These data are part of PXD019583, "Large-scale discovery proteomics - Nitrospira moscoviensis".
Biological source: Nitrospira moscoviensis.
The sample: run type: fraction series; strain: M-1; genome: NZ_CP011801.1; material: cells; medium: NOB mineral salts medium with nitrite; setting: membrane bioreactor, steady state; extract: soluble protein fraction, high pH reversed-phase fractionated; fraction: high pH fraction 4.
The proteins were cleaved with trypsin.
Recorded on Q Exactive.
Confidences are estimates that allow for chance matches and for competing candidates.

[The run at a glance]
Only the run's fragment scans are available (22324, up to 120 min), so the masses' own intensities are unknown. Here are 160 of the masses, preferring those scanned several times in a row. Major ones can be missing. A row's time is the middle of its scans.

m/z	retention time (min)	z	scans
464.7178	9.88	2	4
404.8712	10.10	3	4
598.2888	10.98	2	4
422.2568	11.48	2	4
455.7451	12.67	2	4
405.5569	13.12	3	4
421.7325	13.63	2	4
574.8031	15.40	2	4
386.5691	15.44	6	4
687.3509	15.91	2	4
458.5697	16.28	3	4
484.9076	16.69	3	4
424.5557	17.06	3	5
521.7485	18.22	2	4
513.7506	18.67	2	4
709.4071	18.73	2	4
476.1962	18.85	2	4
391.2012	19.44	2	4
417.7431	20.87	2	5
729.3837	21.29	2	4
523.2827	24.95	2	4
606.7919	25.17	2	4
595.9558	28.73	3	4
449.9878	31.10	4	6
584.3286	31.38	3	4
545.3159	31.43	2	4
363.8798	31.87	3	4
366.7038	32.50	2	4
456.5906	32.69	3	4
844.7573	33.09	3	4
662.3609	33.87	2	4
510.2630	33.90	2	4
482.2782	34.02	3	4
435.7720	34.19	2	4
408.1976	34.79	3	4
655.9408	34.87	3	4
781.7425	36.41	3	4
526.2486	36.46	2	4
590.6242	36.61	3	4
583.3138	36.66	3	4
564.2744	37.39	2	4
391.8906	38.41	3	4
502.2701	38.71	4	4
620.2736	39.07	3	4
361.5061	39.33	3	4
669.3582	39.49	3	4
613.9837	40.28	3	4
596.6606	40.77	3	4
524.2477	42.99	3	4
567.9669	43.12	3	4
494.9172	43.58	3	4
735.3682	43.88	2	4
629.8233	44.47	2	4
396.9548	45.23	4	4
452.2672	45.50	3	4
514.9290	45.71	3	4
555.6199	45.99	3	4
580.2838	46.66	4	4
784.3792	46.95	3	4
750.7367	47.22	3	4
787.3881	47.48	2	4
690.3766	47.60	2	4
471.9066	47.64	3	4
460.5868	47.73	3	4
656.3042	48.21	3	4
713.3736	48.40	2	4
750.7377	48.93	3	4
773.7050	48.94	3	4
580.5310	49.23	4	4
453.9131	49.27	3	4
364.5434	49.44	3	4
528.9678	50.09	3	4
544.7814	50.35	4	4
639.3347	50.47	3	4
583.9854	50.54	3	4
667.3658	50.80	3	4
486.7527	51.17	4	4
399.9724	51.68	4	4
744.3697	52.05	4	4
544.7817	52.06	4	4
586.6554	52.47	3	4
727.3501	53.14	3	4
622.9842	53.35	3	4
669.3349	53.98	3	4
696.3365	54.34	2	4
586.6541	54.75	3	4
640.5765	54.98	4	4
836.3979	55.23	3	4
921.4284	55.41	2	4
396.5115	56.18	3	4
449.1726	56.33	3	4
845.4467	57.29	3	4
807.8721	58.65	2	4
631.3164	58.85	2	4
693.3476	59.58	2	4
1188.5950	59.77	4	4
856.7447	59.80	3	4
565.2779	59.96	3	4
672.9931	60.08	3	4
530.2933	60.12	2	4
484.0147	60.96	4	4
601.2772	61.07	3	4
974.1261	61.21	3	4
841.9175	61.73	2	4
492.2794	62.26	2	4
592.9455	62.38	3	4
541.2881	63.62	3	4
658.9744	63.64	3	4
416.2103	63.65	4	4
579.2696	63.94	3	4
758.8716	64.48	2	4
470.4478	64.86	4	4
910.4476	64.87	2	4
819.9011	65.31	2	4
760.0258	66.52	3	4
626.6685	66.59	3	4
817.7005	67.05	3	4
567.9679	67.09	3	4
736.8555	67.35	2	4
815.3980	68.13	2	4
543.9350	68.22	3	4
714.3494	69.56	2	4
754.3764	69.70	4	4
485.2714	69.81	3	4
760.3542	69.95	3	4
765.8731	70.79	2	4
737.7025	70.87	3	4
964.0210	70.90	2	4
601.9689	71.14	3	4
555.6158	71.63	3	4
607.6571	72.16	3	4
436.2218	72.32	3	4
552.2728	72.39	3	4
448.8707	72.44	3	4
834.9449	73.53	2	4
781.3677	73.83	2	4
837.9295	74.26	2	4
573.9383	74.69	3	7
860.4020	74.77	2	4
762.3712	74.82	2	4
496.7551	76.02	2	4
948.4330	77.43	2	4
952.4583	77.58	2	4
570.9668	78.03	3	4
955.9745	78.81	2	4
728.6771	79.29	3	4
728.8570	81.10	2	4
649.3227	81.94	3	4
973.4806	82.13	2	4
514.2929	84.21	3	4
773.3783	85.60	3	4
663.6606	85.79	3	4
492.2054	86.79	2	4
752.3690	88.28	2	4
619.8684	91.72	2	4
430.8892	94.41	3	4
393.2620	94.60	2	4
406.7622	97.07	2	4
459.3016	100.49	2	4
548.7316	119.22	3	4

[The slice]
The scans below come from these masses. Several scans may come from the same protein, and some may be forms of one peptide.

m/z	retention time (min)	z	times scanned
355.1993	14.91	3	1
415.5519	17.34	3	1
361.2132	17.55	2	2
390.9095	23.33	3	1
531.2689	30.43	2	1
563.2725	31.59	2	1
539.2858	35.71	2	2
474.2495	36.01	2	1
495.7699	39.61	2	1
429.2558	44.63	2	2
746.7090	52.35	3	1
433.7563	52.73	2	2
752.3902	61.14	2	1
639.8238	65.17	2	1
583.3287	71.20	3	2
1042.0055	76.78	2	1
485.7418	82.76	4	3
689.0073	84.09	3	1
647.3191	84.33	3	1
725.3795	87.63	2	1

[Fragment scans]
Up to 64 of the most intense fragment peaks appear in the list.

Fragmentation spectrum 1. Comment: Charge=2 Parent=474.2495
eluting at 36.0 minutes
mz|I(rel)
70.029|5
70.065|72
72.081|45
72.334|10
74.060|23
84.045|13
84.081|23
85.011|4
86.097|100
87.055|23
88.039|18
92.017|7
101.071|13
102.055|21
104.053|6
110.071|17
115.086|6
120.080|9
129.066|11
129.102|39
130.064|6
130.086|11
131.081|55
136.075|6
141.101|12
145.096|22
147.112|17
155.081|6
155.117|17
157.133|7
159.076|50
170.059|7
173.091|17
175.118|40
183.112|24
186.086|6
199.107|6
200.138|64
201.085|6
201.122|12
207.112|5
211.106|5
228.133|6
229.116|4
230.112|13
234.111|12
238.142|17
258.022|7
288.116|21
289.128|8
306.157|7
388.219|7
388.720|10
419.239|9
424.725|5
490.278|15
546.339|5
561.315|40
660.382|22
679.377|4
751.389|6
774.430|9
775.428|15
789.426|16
Candidate peptides:
#1 SAEVAALMR (0.99)
From: Dihydrolipoyl dehydrogenase (lpd, A0A0K2GJQ9)
Peak assignments: 72.081 is immonium V, 84.045 is immonium E-18, 86.097 is immonium L/I, 102.055 is immonium E, 104.053 is immonium M, 131.081 is a2, 159.076 is b2, 175.118 is y1, 288.116 is b3, 289.128 is y2-17, 306.157 is y2, 419.239 is y3, 490.278 is y4, 561.315 is y5, 660.382 is y6, 789.426 is y7

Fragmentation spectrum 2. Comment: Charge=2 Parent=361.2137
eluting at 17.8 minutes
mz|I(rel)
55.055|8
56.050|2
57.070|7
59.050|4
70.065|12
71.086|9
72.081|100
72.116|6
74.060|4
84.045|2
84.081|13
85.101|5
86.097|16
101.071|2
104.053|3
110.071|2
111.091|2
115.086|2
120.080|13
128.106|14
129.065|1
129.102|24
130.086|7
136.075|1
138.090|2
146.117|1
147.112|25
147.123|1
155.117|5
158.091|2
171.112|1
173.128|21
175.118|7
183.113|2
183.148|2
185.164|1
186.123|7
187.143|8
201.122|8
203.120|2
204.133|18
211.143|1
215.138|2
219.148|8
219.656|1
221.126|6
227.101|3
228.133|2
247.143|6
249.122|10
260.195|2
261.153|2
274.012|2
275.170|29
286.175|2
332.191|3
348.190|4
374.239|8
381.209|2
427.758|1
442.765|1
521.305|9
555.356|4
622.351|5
Candidate peptides:
#1 VTFVAGK (0.99)
From: Penicillin-binding protein activator LpoB (NITMOv2_3177, A0A0K2GF46)
Peak assignments: 72.081 is immonium V, 74.060 is immonium T, 84.081 is immonium K-17, 101.071 is int(AG-28), 120.080 is immonium F, 129.065 is int(AG), 129.102 is y1-18, 130.086 is y1-17, 147.112 is y1, 171.112 is int(VA), 173.128 is a2, 183.113 is b2-18, 186.123 is y2-18, 201.122 is b2, 204.133 is y2, 219.148 is int(FV-28), 221.126 is int(TF-28), 228.133 is int(VAG), 247.143 is int(FV), 249.122 is int(TF), 261.153 is y5(2+), 275.170 is y3, 348.190 is b3, 374.239 is y4, 521.305 is y5, 622.351 is y6

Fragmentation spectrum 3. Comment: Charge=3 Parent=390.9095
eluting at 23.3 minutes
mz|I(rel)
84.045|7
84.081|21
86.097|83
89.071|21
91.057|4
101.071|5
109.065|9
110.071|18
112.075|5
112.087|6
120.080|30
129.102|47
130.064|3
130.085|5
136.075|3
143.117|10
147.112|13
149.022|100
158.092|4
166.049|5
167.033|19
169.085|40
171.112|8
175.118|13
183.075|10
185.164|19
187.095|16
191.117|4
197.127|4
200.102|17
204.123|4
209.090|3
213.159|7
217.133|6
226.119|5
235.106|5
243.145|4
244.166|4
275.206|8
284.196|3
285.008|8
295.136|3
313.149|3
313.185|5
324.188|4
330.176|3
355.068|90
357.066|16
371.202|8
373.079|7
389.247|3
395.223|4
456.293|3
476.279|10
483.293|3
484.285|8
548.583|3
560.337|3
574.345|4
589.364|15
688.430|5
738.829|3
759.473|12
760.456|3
Candidate peptides:
#1 AQIVAVISNKK (0.99)
From: Phosphoribosylglycinamide formyltransferase (purN, A0A0K2G999)
Peak assignments: 84.045 is immonium Q-17, 84.081 is immonium K-17, 86.097 is immonium L/I, 101.071 is immonium Q, 129.102 is y1-18, 130.085 is y1-17, 147.112 is y1, 183.075 is b2-17, 200.102 is b2, 275.206 is y2, 284.196 is int(IVA), 313.185 is b3, 330.176 is int(SNK), 389.247 is y3, 395.223 is b4-17, 476.279 is y4, 483.293 is b5, 589.364 is y5, 688.430 is y6, 759.473 is y7

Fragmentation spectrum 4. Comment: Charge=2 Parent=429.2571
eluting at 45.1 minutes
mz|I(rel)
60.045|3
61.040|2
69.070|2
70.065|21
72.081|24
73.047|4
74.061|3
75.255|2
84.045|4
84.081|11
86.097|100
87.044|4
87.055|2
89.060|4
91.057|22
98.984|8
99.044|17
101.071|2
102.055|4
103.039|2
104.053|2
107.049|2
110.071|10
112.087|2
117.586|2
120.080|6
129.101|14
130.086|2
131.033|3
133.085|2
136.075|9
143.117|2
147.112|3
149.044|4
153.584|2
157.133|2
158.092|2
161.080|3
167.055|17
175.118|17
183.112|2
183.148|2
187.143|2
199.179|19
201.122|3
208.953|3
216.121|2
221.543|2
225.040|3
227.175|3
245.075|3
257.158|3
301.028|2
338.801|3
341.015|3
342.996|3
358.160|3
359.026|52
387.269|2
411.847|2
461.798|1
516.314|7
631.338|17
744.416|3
Candidate peptides:
#1 LLDEIVR (0.99)
From: Methionine synthase (metH, A0A0K2GCU2)
Peak assignments: 72.081 is immonium V, 84.045 is immonium E-18, 86.097 is immonium L/I, 102.055 is immonium E, 112.087 is immonium R-17, 158.092 is y1-17, 175.118 is y1, 199.179 is a2, 227.175 is b2, 245.075 is int(DE), 257.158 is y2-17, 358.160 is int(LDE), 387.269 is y3, 516.314 is y4, 631.338 is y5, 744.416 is y6

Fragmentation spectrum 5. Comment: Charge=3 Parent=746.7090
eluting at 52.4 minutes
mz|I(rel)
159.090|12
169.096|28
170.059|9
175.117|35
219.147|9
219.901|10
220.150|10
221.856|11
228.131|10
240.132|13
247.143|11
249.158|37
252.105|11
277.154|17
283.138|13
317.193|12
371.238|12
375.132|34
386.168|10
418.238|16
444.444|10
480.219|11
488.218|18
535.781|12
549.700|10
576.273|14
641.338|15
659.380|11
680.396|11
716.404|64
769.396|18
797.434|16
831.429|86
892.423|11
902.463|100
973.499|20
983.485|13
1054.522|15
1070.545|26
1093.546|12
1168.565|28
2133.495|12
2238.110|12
Candidate peptides:
#1 YILNHQVDANPAAN(deam)GLQTAAR (0.99)
From: Putative Adenosylcobinamide amidohydrolase (NITMOv2_1841, A0A0K2GBB9)
Peak assignments: 169.096 is int(PA), 175.117 is y1, 228.131 is int(LN), 240.132 is int(PAA), 249.158 is a2, 277.154 is b2, 283.138 is int(ANP), 317.193 is y3, 418.238 is y4, 480.219 is int(HQVD), 535.781 is y11(2+), 576.273 is b10-17(2+), 641.338 is b5, 659.380 is y6, 716.404 is y7, 769.396 is b6, 831.429 is y8, 902.463 is y9, 973.499 is y10, 983.485 is b8, 1054.522 is b9, 1070.545 is y11, 1168.565 is b10, 2238.110 is prec

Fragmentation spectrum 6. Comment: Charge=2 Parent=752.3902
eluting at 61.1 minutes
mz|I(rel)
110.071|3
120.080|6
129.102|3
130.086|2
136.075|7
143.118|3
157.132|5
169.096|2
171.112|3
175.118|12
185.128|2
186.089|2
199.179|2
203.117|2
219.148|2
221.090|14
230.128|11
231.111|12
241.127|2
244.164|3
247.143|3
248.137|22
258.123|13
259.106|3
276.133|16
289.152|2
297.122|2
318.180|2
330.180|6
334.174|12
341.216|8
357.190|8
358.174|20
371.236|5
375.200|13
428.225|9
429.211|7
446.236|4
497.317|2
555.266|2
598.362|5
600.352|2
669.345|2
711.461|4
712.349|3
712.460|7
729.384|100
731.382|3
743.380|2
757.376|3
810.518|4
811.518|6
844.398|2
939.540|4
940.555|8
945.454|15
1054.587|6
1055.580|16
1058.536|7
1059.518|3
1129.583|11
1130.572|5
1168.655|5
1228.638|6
Candidate peptides:
#1 QFVAITDPGTGLER (0.90)
From: Glucose-6-phosphate isomerase (NITMOv2_0275, A0A0K2G769)
Peak assignments: 120.080 is immonium F, 143.118 is int(VA-28), 157.132 is int(AI-28), 171.112 is int(VA), 175.118 is y1, 185.128 is int(AI), 219.148 is int(FV-28), 247.143 is int(FV), 248.137 is a2, 258.123 is b2-18, 259.106 is b2-17, 276.133 is b2, 318.180 is int(FVA), 357.190 is b3-18, 358.174 is b3-17, 375.200 is b3, 428.225 is b4-18, 429.211 is b4-17, 446.236 is b4, 729.384 is y7, 743.380 is prec-18(2+), 757.376 is b7-18, 945.454 is y9, 1058.536 is y10, 1129.583 is y11, 1228.638 is y12
Likely co-fragmented peptide: YGLIDEVITRPPK, charge 2, m/z 750.92; its peaks: 221.090 is b2, 244.164 is y2, 334.174 is b3, 341.216 is y3, 497.317 is y4, 598.362 is y5, 810.518 is y7, 1054.587 is y9

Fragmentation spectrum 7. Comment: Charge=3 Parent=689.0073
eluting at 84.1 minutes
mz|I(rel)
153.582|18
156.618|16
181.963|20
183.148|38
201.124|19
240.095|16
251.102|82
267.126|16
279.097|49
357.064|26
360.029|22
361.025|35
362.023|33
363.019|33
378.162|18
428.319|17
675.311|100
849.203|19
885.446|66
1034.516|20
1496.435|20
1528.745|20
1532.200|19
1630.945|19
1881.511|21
Candidate peptides:
#1 DYVSESTISVVPIPNDAMK (0.60)
From: Ribonuclease Y (rny, A0A0K2GHX4), if the peptide is right
Peak assignments: 201.124 is int(IS), 251.102 is a2, 279.097 is b2, 378.162 is b3, 675.311 is y6, 885.446 is y8

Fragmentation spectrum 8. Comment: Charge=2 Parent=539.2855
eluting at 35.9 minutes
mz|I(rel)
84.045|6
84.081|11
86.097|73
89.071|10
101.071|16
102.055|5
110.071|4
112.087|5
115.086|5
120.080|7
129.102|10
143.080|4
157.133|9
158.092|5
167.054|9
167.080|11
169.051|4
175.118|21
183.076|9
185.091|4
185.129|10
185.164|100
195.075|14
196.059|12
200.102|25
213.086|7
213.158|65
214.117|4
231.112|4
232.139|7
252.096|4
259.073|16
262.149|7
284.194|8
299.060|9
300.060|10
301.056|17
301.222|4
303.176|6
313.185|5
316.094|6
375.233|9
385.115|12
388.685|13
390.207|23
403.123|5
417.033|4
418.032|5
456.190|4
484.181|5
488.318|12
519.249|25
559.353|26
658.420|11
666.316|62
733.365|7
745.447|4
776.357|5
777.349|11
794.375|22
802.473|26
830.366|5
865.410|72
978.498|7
Candidate peptides:
#1 VLAQFESAGR (0.99)
From: Glucose-6-phosphate isomerase (NITMOv2_0275, A0A0K2G769)
Peak assignments: 84.045 is immonium E-18, 86.097 is immonium L/I, 101.071 is immonium Q, 102.055 is immonium E, 112.087 is immonium R-17, 120.080 is immonium F, 157.133 is int(LA-28), 158.092 is y1-17, 175.118 is y1, 185.129 is int(LA), 185.164 is a2, 200.102 is int(AQ), 213.158 is b2, 232.139 is y2, 284.194 is b3, 303.176 is y3, 313.185 is int(LAQ), 388.685 is y7-18(2+), 390.207 is y4, 519.249 is y5, 666.316 is y6, 776.357 is y7-18, 777.349 is y7-17, 794.375 is y7, 865.410 is y8, 978.498 is y9

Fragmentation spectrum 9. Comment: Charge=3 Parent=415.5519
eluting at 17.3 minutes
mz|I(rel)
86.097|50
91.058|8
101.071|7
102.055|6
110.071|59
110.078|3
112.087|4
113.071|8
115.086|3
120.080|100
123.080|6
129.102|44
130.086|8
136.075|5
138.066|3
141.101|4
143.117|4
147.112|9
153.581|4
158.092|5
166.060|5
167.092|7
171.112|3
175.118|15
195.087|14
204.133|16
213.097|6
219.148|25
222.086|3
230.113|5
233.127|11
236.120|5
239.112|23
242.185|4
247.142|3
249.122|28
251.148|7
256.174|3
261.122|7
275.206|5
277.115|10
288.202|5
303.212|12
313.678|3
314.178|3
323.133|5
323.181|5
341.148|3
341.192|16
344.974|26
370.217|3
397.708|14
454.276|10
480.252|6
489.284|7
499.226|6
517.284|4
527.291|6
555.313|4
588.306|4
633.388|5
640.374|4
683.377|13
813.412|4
Candidate peptides: no peptide assigned

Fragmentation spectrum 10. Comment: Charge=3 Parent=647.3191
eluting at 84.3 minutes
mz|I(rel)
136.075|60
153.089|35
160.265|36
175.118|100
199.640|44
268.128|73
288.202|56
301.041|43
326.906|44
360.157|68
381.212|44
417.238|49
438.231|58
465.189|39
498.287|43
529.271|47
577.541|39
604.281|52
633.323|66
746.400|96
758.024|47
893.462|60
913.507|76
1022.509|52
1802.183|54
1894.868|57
Candidate peptides:
#1 SHEHIDVQTFITDLER (0.90)
From: Penicillin-binding protein activator LpoB (NITMOv2_3177, A0A0K2GF46)
Peak assignments: 175.118 is y1, 360.157 is b6(2+), 417.238 is y3, 438.231 is y7-18(2+), 604.281 is b5, 633.323 is y5, 746.400 is y6, 893.462 is y7

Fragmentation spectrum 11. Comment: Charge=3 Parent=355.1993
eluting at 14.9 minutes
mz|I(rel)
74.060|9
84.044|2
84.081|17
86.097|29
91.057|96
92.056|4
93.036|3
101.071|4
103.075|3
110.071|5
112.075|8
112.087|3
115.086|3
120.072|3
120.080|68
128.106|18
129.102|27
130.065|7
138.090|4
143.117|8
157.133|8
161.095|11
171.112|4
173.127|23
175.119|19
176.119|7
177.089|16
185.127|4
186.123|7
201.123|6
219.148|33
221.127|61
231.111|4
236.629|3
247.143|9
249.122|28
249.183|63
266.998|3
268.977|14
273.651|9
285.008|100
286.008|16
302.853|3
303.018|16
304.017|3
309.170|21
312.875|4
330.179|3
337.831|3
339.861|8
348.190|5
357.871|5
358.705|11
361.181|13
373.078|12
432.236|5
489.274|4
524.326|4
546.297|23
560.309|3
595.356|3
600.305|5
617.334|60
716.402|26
Compared with scan 2, this peptide measures about 342.16 Da heavier. Recurring here: scan 2's b2 and b3. Moved by the same mass, divided by the ion's charge: that scan's y1 to 489.274 (y4 here), y2 to 546.297 (y5 here), y3 to 617.334 (y6 here), y4 to 716.402 (y7 here), y5(2+) to 432.236 (y8(2+) here).
Candidate peptides:
#1 VTFVAGKGER (0.99)
From: Penicillin-binding protein activator LpoB (NITMOv2_3177, A0A0K2GF46)
Peak assignments: 74.060 is immonium T, 84.044 is immonium E-18, 84.081 is immonium K-17, 112.087 is immonium R-17, 120.080 is immonium F, 173.127 is a2, 175.119 is y1, 201.123 is b2, 236.629 is y4-17(2+), 273.651 is y5(2+), 309.170 is y6(2+), 330.179 is b3-18, 348.190 is b3, 358.705 is y7(2+), 361.181 is y3, 432.236 is y8(2+), 489.274 is y4, 546.297 is y5, 600.305 is y6-17, 617.334 is y6, 716.402 is y7

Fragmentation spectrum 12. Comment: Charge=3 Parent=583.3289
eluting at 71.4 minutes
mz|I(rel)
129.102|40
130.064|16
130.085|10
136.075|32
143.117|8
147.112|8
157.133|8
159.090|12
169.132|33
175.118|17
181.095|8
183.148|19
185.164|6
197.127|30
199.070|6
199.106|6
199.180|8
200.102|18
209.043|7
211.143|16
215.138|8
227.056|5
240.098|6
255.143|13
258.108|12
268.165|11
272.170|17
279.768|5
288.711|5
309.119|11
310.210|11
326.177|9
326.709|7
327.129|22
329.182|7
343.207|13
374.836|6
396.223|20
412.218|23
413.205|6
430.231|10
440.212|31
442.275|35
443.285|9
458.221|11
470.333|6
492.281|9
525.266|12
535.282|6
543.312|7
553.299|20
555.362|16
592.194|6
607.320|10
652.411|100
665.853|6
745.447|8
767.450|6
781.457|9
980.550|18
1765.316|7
Candidate peptides:
#1 EGTGLIPVAQEPLVAPR with an M+1 precursor (0.99)
From: Glucose-6-phosphate isomerase (NITMOv2_0275, A0A0K2G769)
Peak assignments: 175.118 is y1, 255.143 is y2-17, 268.165 is int(PVA), 272.170 is y2, 310.210 is int(IPV), 326.177 is y3-17, 326.709 is y6(2+), 327.129 is b4-18, 329.182 is int(GTGL), 343.207 is y3, 396.223 is int(PVAQ), 430.231 is a5, 440.212 is b5-18, 442.275 is y4, 458.221 is b5, 525.266 is int(PVAQE), 553.299 is b6-18, 555.362 is y5, 652.411 is y6, 781.457 is y7, 980.550 is y9

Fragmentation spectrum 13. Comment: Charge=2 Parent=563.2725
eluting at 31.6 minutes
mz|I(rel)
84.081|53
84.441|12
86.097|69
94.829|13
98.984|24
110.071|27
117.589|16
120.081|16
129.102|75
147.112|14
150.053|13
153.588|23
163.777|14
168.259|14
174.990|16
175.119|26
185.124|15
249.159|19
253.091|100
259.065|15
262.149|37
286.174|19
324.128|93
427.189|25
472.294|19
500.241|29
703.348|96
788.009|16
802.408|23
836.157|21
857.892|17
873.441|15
Candidate peptides:
#1 DHAVPSWTGR (0.90)
From: Putative Adenosylcobinamide amidohydrolase (NITMOv2_1841, A0A0K2GBB9)
Peak assignments: 110.071 is immonium H, 175.119 is y1, 253.091 is b2, 324.128 is b3, 703.348 is y6, 802.408 is y7, 873.441 is y8

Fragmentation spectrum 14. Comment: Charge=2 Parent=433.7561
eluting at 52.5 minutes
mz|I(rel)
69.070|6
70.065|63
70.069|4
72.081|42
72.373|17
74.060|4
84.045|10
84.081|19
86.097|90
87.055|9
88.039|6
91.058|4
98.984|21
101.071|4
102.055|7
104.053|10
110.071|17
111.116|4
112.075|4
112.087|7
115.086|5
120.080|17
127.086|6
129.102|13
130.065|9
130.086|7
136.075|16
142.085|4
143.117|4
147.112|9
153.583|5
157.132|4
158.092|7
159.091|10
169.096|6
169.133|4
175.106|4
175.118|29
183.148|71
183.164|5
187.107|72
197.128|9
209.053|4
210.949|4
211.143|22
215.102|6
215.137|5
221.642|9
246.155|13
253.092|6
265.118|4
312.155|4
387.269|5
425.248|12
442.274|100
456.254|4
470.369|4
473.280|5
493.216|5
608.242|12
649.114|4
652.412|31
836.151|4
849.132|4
Candidate peptides:
#1 DVPIPGLR (0.90)
From: Dihydrolipoyl dehydrogenase (lpd, A0A0K2GJQ9)
Peak assignments: 70.065 is immonium P, 72.081 is immonium V, 86.097 is immonium L/I, 88.039 is a1, 112.087 is immonium R-17, 158.092 is y1-17, 169.133 is int(VP-28), 175.118 is y1, 183.148 is int(PI-28), 187.107 is a2, 197.128 is int(VP), 211.143 is int(PI), 215.102 is b2, 221.642 is y4(2+), 312.155 is b3, 442.274 is y4, 652.412 is y6

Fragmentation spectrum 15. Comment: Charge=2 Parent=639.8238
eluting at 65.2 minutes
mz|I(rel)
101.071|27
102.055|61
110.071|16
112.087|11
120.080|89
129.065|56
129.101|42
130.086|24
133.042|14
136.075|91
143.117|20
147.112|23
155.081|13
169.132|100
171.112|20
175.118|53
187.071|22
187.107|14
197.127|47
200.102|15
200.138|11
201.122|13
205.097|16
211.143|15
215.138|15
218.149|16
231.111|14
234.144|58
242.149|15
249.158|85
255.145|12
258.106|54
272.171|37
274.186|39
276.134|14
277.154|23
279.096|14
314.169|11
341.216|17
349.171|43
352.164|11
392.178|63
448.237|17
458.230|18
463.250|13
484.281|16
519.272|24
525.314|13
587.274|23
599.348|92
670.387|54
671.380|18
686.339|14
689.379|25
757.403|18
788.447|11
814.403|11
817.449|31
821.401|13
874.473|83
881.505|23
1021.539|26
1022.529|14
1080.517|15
Candidate peptides:
#1 AGEFGFAPVEVR (0.99)
From: Dihydrolipoyl dehydrogenase (lpd, A0A0K2GJQ9)
Peak assignments: 101.071 is a2, 102.055 is immonium E, 112.087 is immonium R-17, 120.080 is immonium F, 129.065 is b2, 175.118 is y1, 258.106 is b3, 274.186 is y2, 276.134 is int(GFA), 352.164 is int(FGF), 484.281 is y4-18, 599.348 is y5, 670.387 is y6, 817.449 is y7, 874.473 is y8, 1021.539 is y9

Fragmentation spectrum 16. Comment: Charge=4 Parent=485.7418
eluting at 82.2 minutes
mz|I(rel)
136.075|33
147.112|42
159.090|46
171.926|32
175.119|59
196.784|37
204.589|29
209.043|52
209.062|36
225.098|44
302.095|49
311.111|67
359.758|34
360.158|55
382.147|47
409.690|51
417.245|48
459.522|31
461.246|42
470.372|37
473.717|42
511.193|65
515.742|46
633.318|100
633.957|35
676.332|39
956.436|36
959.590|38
Same neutral mass as scan 10, at another charge, but 2 min earlier. Shared peaks include that scan's b6(2+), y1, y3 and y5.
Candidate peptides:
#1 SHEHIDVQTFITDLER (0.90)
From: Penicillin-binding protein activator LpoB (NITMOv2_3177, A0A0K2GF46)
Peak assignments: 175.119 is y1, 225.098 is b2, 360.158 is b6(2+), 409.690 is b7(2+), 417.245 is y3, 473.717 is b8(2+), 633.318 is y5

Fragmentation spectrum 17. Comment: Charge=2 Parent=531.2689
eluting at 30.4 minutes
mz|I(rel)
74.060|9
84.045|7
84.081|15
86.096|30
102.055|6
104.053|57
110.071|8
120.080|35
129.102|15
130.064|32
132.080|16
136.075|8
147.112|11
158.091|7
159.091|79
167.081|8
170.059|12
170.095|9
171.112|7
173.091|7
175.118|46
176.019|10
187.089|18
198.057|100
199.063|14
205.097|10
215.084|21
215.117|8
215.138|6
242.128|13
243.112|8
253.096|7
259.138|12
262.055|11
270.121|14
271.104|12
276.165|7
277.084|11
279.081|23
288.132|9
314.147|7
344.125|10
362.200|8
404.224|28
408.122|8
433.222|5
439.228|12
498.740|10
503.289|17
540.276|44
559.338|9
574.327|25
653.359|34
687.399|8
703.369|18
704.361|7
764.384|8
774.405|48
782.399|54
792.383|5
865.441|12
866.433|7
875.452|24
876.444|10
Candidate peptides:
#1 WTAEAVGTAR (0.98)
From: Anhydro-N-acetylmuramic acid kinase (anmK, A0A0K2G7A3)
Peak assignments: 74.060 is immonium T, 84.045 is immonium E-18, 102.055 is immonium E, 158.091 is y1-17, 159.091 is immonium W, 175.118 is y1, 270.121 is b2-18, 288.132 is b2, 404.224 is y4, 503.289 is y5, 574.327 is y6, 703.369 is y7, 774.405 is y8, 875.452 is y9
Likely co-fragmented peptide: M(ox)MEITYTR, charge 2, m/z 530.74; its peaks: 276.165 is y2, 279.081 is b2, 408.122 is b3, 439.228 is y3, 540.276 is y4, 653.359 is y5, 782.399 is y6

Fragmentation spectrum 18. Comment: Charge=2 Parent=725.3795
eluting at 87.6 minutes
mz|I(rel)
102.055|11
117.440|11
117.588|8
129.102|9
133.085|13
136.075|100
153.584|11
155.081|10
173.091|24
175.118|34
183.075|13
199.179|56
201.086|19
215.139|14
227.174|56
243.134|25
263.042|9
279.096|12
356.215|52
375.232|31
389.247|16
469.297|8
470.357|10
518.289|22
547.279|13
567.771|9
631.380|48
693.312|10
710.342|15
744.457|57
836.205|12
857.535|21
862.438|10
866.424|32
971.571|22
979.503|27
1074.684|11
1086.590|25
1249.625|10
Candidate peptides:
#1 EAYDNLLLETLR (0.99)
From: Phosphoribosylglycinamide formyltransferase (purN, A0A0K2G999)
Peak assignments: 102.055 is a1, 136.075 is immonium Y, 173.091 is a2, 175.118 is y1, 183.075 is b2-18, 201.086 is b2, 215.139 is int(TL), 243.134 is int(LE), 279.096 is int(YD), 389.247 is y3, 518.289 is y4, 631.380 is y5, 744.457 is y6, 857.535 is y7, 971.571 is y8, 1086.590 is y9
Likely co-fragmented peptide: LLEIIGVYGDSLR, charge 2, m/z 724.41; its peaks: 227.174 is b2, 356.215 is b3, 375.232 is y3, 469.297 is b4, 547.279 is y5, 710.342 is y6

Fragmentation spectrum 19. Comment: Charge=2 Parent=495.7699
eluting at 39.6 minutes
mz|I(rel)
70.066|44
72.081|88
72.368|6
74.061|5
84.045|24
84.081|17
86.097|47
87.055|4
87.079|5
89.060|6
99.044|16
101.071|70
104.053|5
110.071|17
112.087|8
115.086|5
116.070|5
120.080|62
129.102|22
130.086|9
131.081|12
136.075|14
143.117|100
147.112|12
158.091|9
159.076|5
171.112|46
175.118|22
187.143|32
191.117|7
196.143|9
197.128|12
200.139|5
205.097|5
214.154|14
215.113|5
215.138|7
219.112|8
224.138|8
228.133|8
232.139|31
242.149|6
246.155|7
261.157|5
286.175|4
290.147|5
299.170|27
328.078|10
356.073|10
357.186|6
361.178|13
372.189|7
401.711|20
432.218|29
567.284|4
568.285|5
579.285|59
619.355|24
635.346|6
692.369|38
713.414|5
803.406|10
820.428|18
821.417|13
Candidate peptides:
#1 AVQLFAEGR (0.99)
From: Phosphoribosylglycinamide formyltransferase (purN, A0A0K2G999)
Peak assignments: 72.081 is immonium V, 84.045 is immonium E-18, 86.097 is immonium L/I, 101.071 is immonium Q, 112.087 is immonium R-17, 120.080 is immonium F, 143.117 is a2, 158.091 is y1-17, 171.112 is b2, 175.118 is y1, 191.117 is int(FA-28), 200.139 is int(VQ-28), 214.154 is int(QL-28), 215.113 is y2-17, 219.112 is int(FA), 228.133 is int(VQ), 232.139 is y2, 242.149 is int(QL), 261.157 is int(LF), 290.147 is y5(2+), 299.170 is b3, 361.178 is y3, 401.711 is y7-18(2+), 432.218 is y4, 579.285 is y5, 692.369 is y6, 803.406 is y7-17, 820.428 is y7

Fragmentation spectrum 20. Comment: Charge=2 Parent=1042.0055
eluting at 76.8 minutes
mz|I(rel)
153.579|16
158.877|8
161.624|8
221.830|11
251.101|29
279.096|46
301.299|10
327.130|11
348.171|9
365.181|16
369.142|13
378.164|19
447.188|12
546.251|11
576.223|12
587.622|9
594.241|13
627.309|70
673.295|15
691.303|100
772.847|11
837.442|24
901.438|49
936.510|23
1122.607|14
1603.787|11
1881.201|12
Candidate peptides:
#1 DYVSESTISVVPIPNDAM(ox)K with an M+2 precursor (0.90)
From: Ribonuclease Y (rny, A0A0K2GHX4)
Peak assignments: 251.101 is a2, 279.096 is b2, 327.130 is int(PND), 365.181 is y3, 378.164 is b3, 447.188 is b4-18, 576.223 is b5-18, 594.241 is b5, 627.309 is y6-64, 673.295 is y6-18, 691.303 is y6, 837.442 is y8-64, 901.438 is y8, 936.510 is y9-64, 1122.607 is y11-64

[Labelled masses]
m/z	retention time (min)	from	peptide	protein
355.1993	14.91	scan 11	VTFVAGKGER	Penicillin-binding protein activator LpoB (A0A0K2GF46)
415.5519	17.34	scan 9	unknown	-
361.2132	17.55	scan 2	VTFVAGK	Penicillin-binding protein activator LpoB (A0A0K2GF46)
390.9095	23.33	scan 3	AQIVAVISNKK	purN
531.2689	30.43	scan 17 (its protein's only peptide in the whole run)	WTAEAVGTAR	anmK (rests on one peptide)
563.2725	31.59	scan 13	DHAVPSWTGR	Putative Adenosylcobinamide amidohydrolase (A0A0K2GBB9)
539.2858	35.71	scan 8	VLAQFESAGR	Glucose-6-phosphate isomerase (A0A0K2G769)
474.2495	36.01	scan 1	SAEVAALMR	lpd
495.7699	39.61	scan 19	AVQLFAEGR	purN
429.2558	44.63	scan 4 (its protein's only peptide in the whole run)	LLDEIVR	metH (rests on one peptide)
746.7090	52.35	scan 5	YILNHQVDANPAAN(deam)GLQTAAR	Putative Adenosylcobinamide amidohydrolase (A0A0K2GBB9)
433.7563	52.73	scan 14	DVPIPGLR	lpd
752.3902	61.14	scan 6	QFVAITDPGTGLER	Glucose-6-phosphate isomerase (A0A0K2G769)
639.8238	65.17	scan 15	AGEFGFAPVEVR	lpd
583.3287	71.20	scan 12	EGTGLIPVAQEPLVAPR with an M+1 precursor	Glucose-6-phosphate isomerase (A0A0K2G769)
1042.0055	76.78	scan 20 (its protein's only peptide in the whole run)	DYVSESTISVVPIPNDAM(ox)K with an M+2 precursor	rny (rests on one peptide)
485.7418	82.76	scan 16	SHEHIDVQTFITDLER	Penicillin-binding protein activator LpoB (A0A0K2GF46)
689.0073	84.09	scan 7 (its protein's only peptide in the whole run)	DYVSESTISVVPIPNDAMK (uncertain)	rny, if the peptide is right (rests on one peptide)
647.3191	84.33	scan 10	SHEHIDVQTFITDLER	Penicillin-binding protein activator LpoB (A0A0K2GF46)
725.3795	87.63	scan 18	EAYDNLLLETLR	purN

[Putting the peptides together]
- Scans 1, 14 and 15: 3 peptides of Dihydrolipoyl dehydrogenase (lpd, A0A0K2GJQ9). These scans cover residues 50-58, 60-71 and 138-145 of its 455 residues.
- Scans 2, 10, 11 and 16: 3 peptides of Penicillin-binding protein activator LpoB (NITMOv2_3177, A0A0K2GF46). These scans cover residues 87-102 and 110-119 of its 203 residues.
- Scans 3, 18 and 19: 3 peptides of Phosphoribosylglycinamide formyltransferase (purN, A0A0K2G999). These scans cover residues 36-46, 77-88 and 192-200 of its 459 residues.
- Scans 5 and 13: 2 peptides of Putative Adenosylcobinamide amidohydrolase (NITMOv2_1841, A0A0K2GBB9). These scans cover residues 45-65 and 178-187 of its 251 residues.
- Scans 6, 8 and 12: 3 peptides of Glucose-6-phosphate isomerase (NITMOv2_0275, A0A0K2G769). These scans cover residues 170-183, 290-306 and 390-399 of its 564 residues.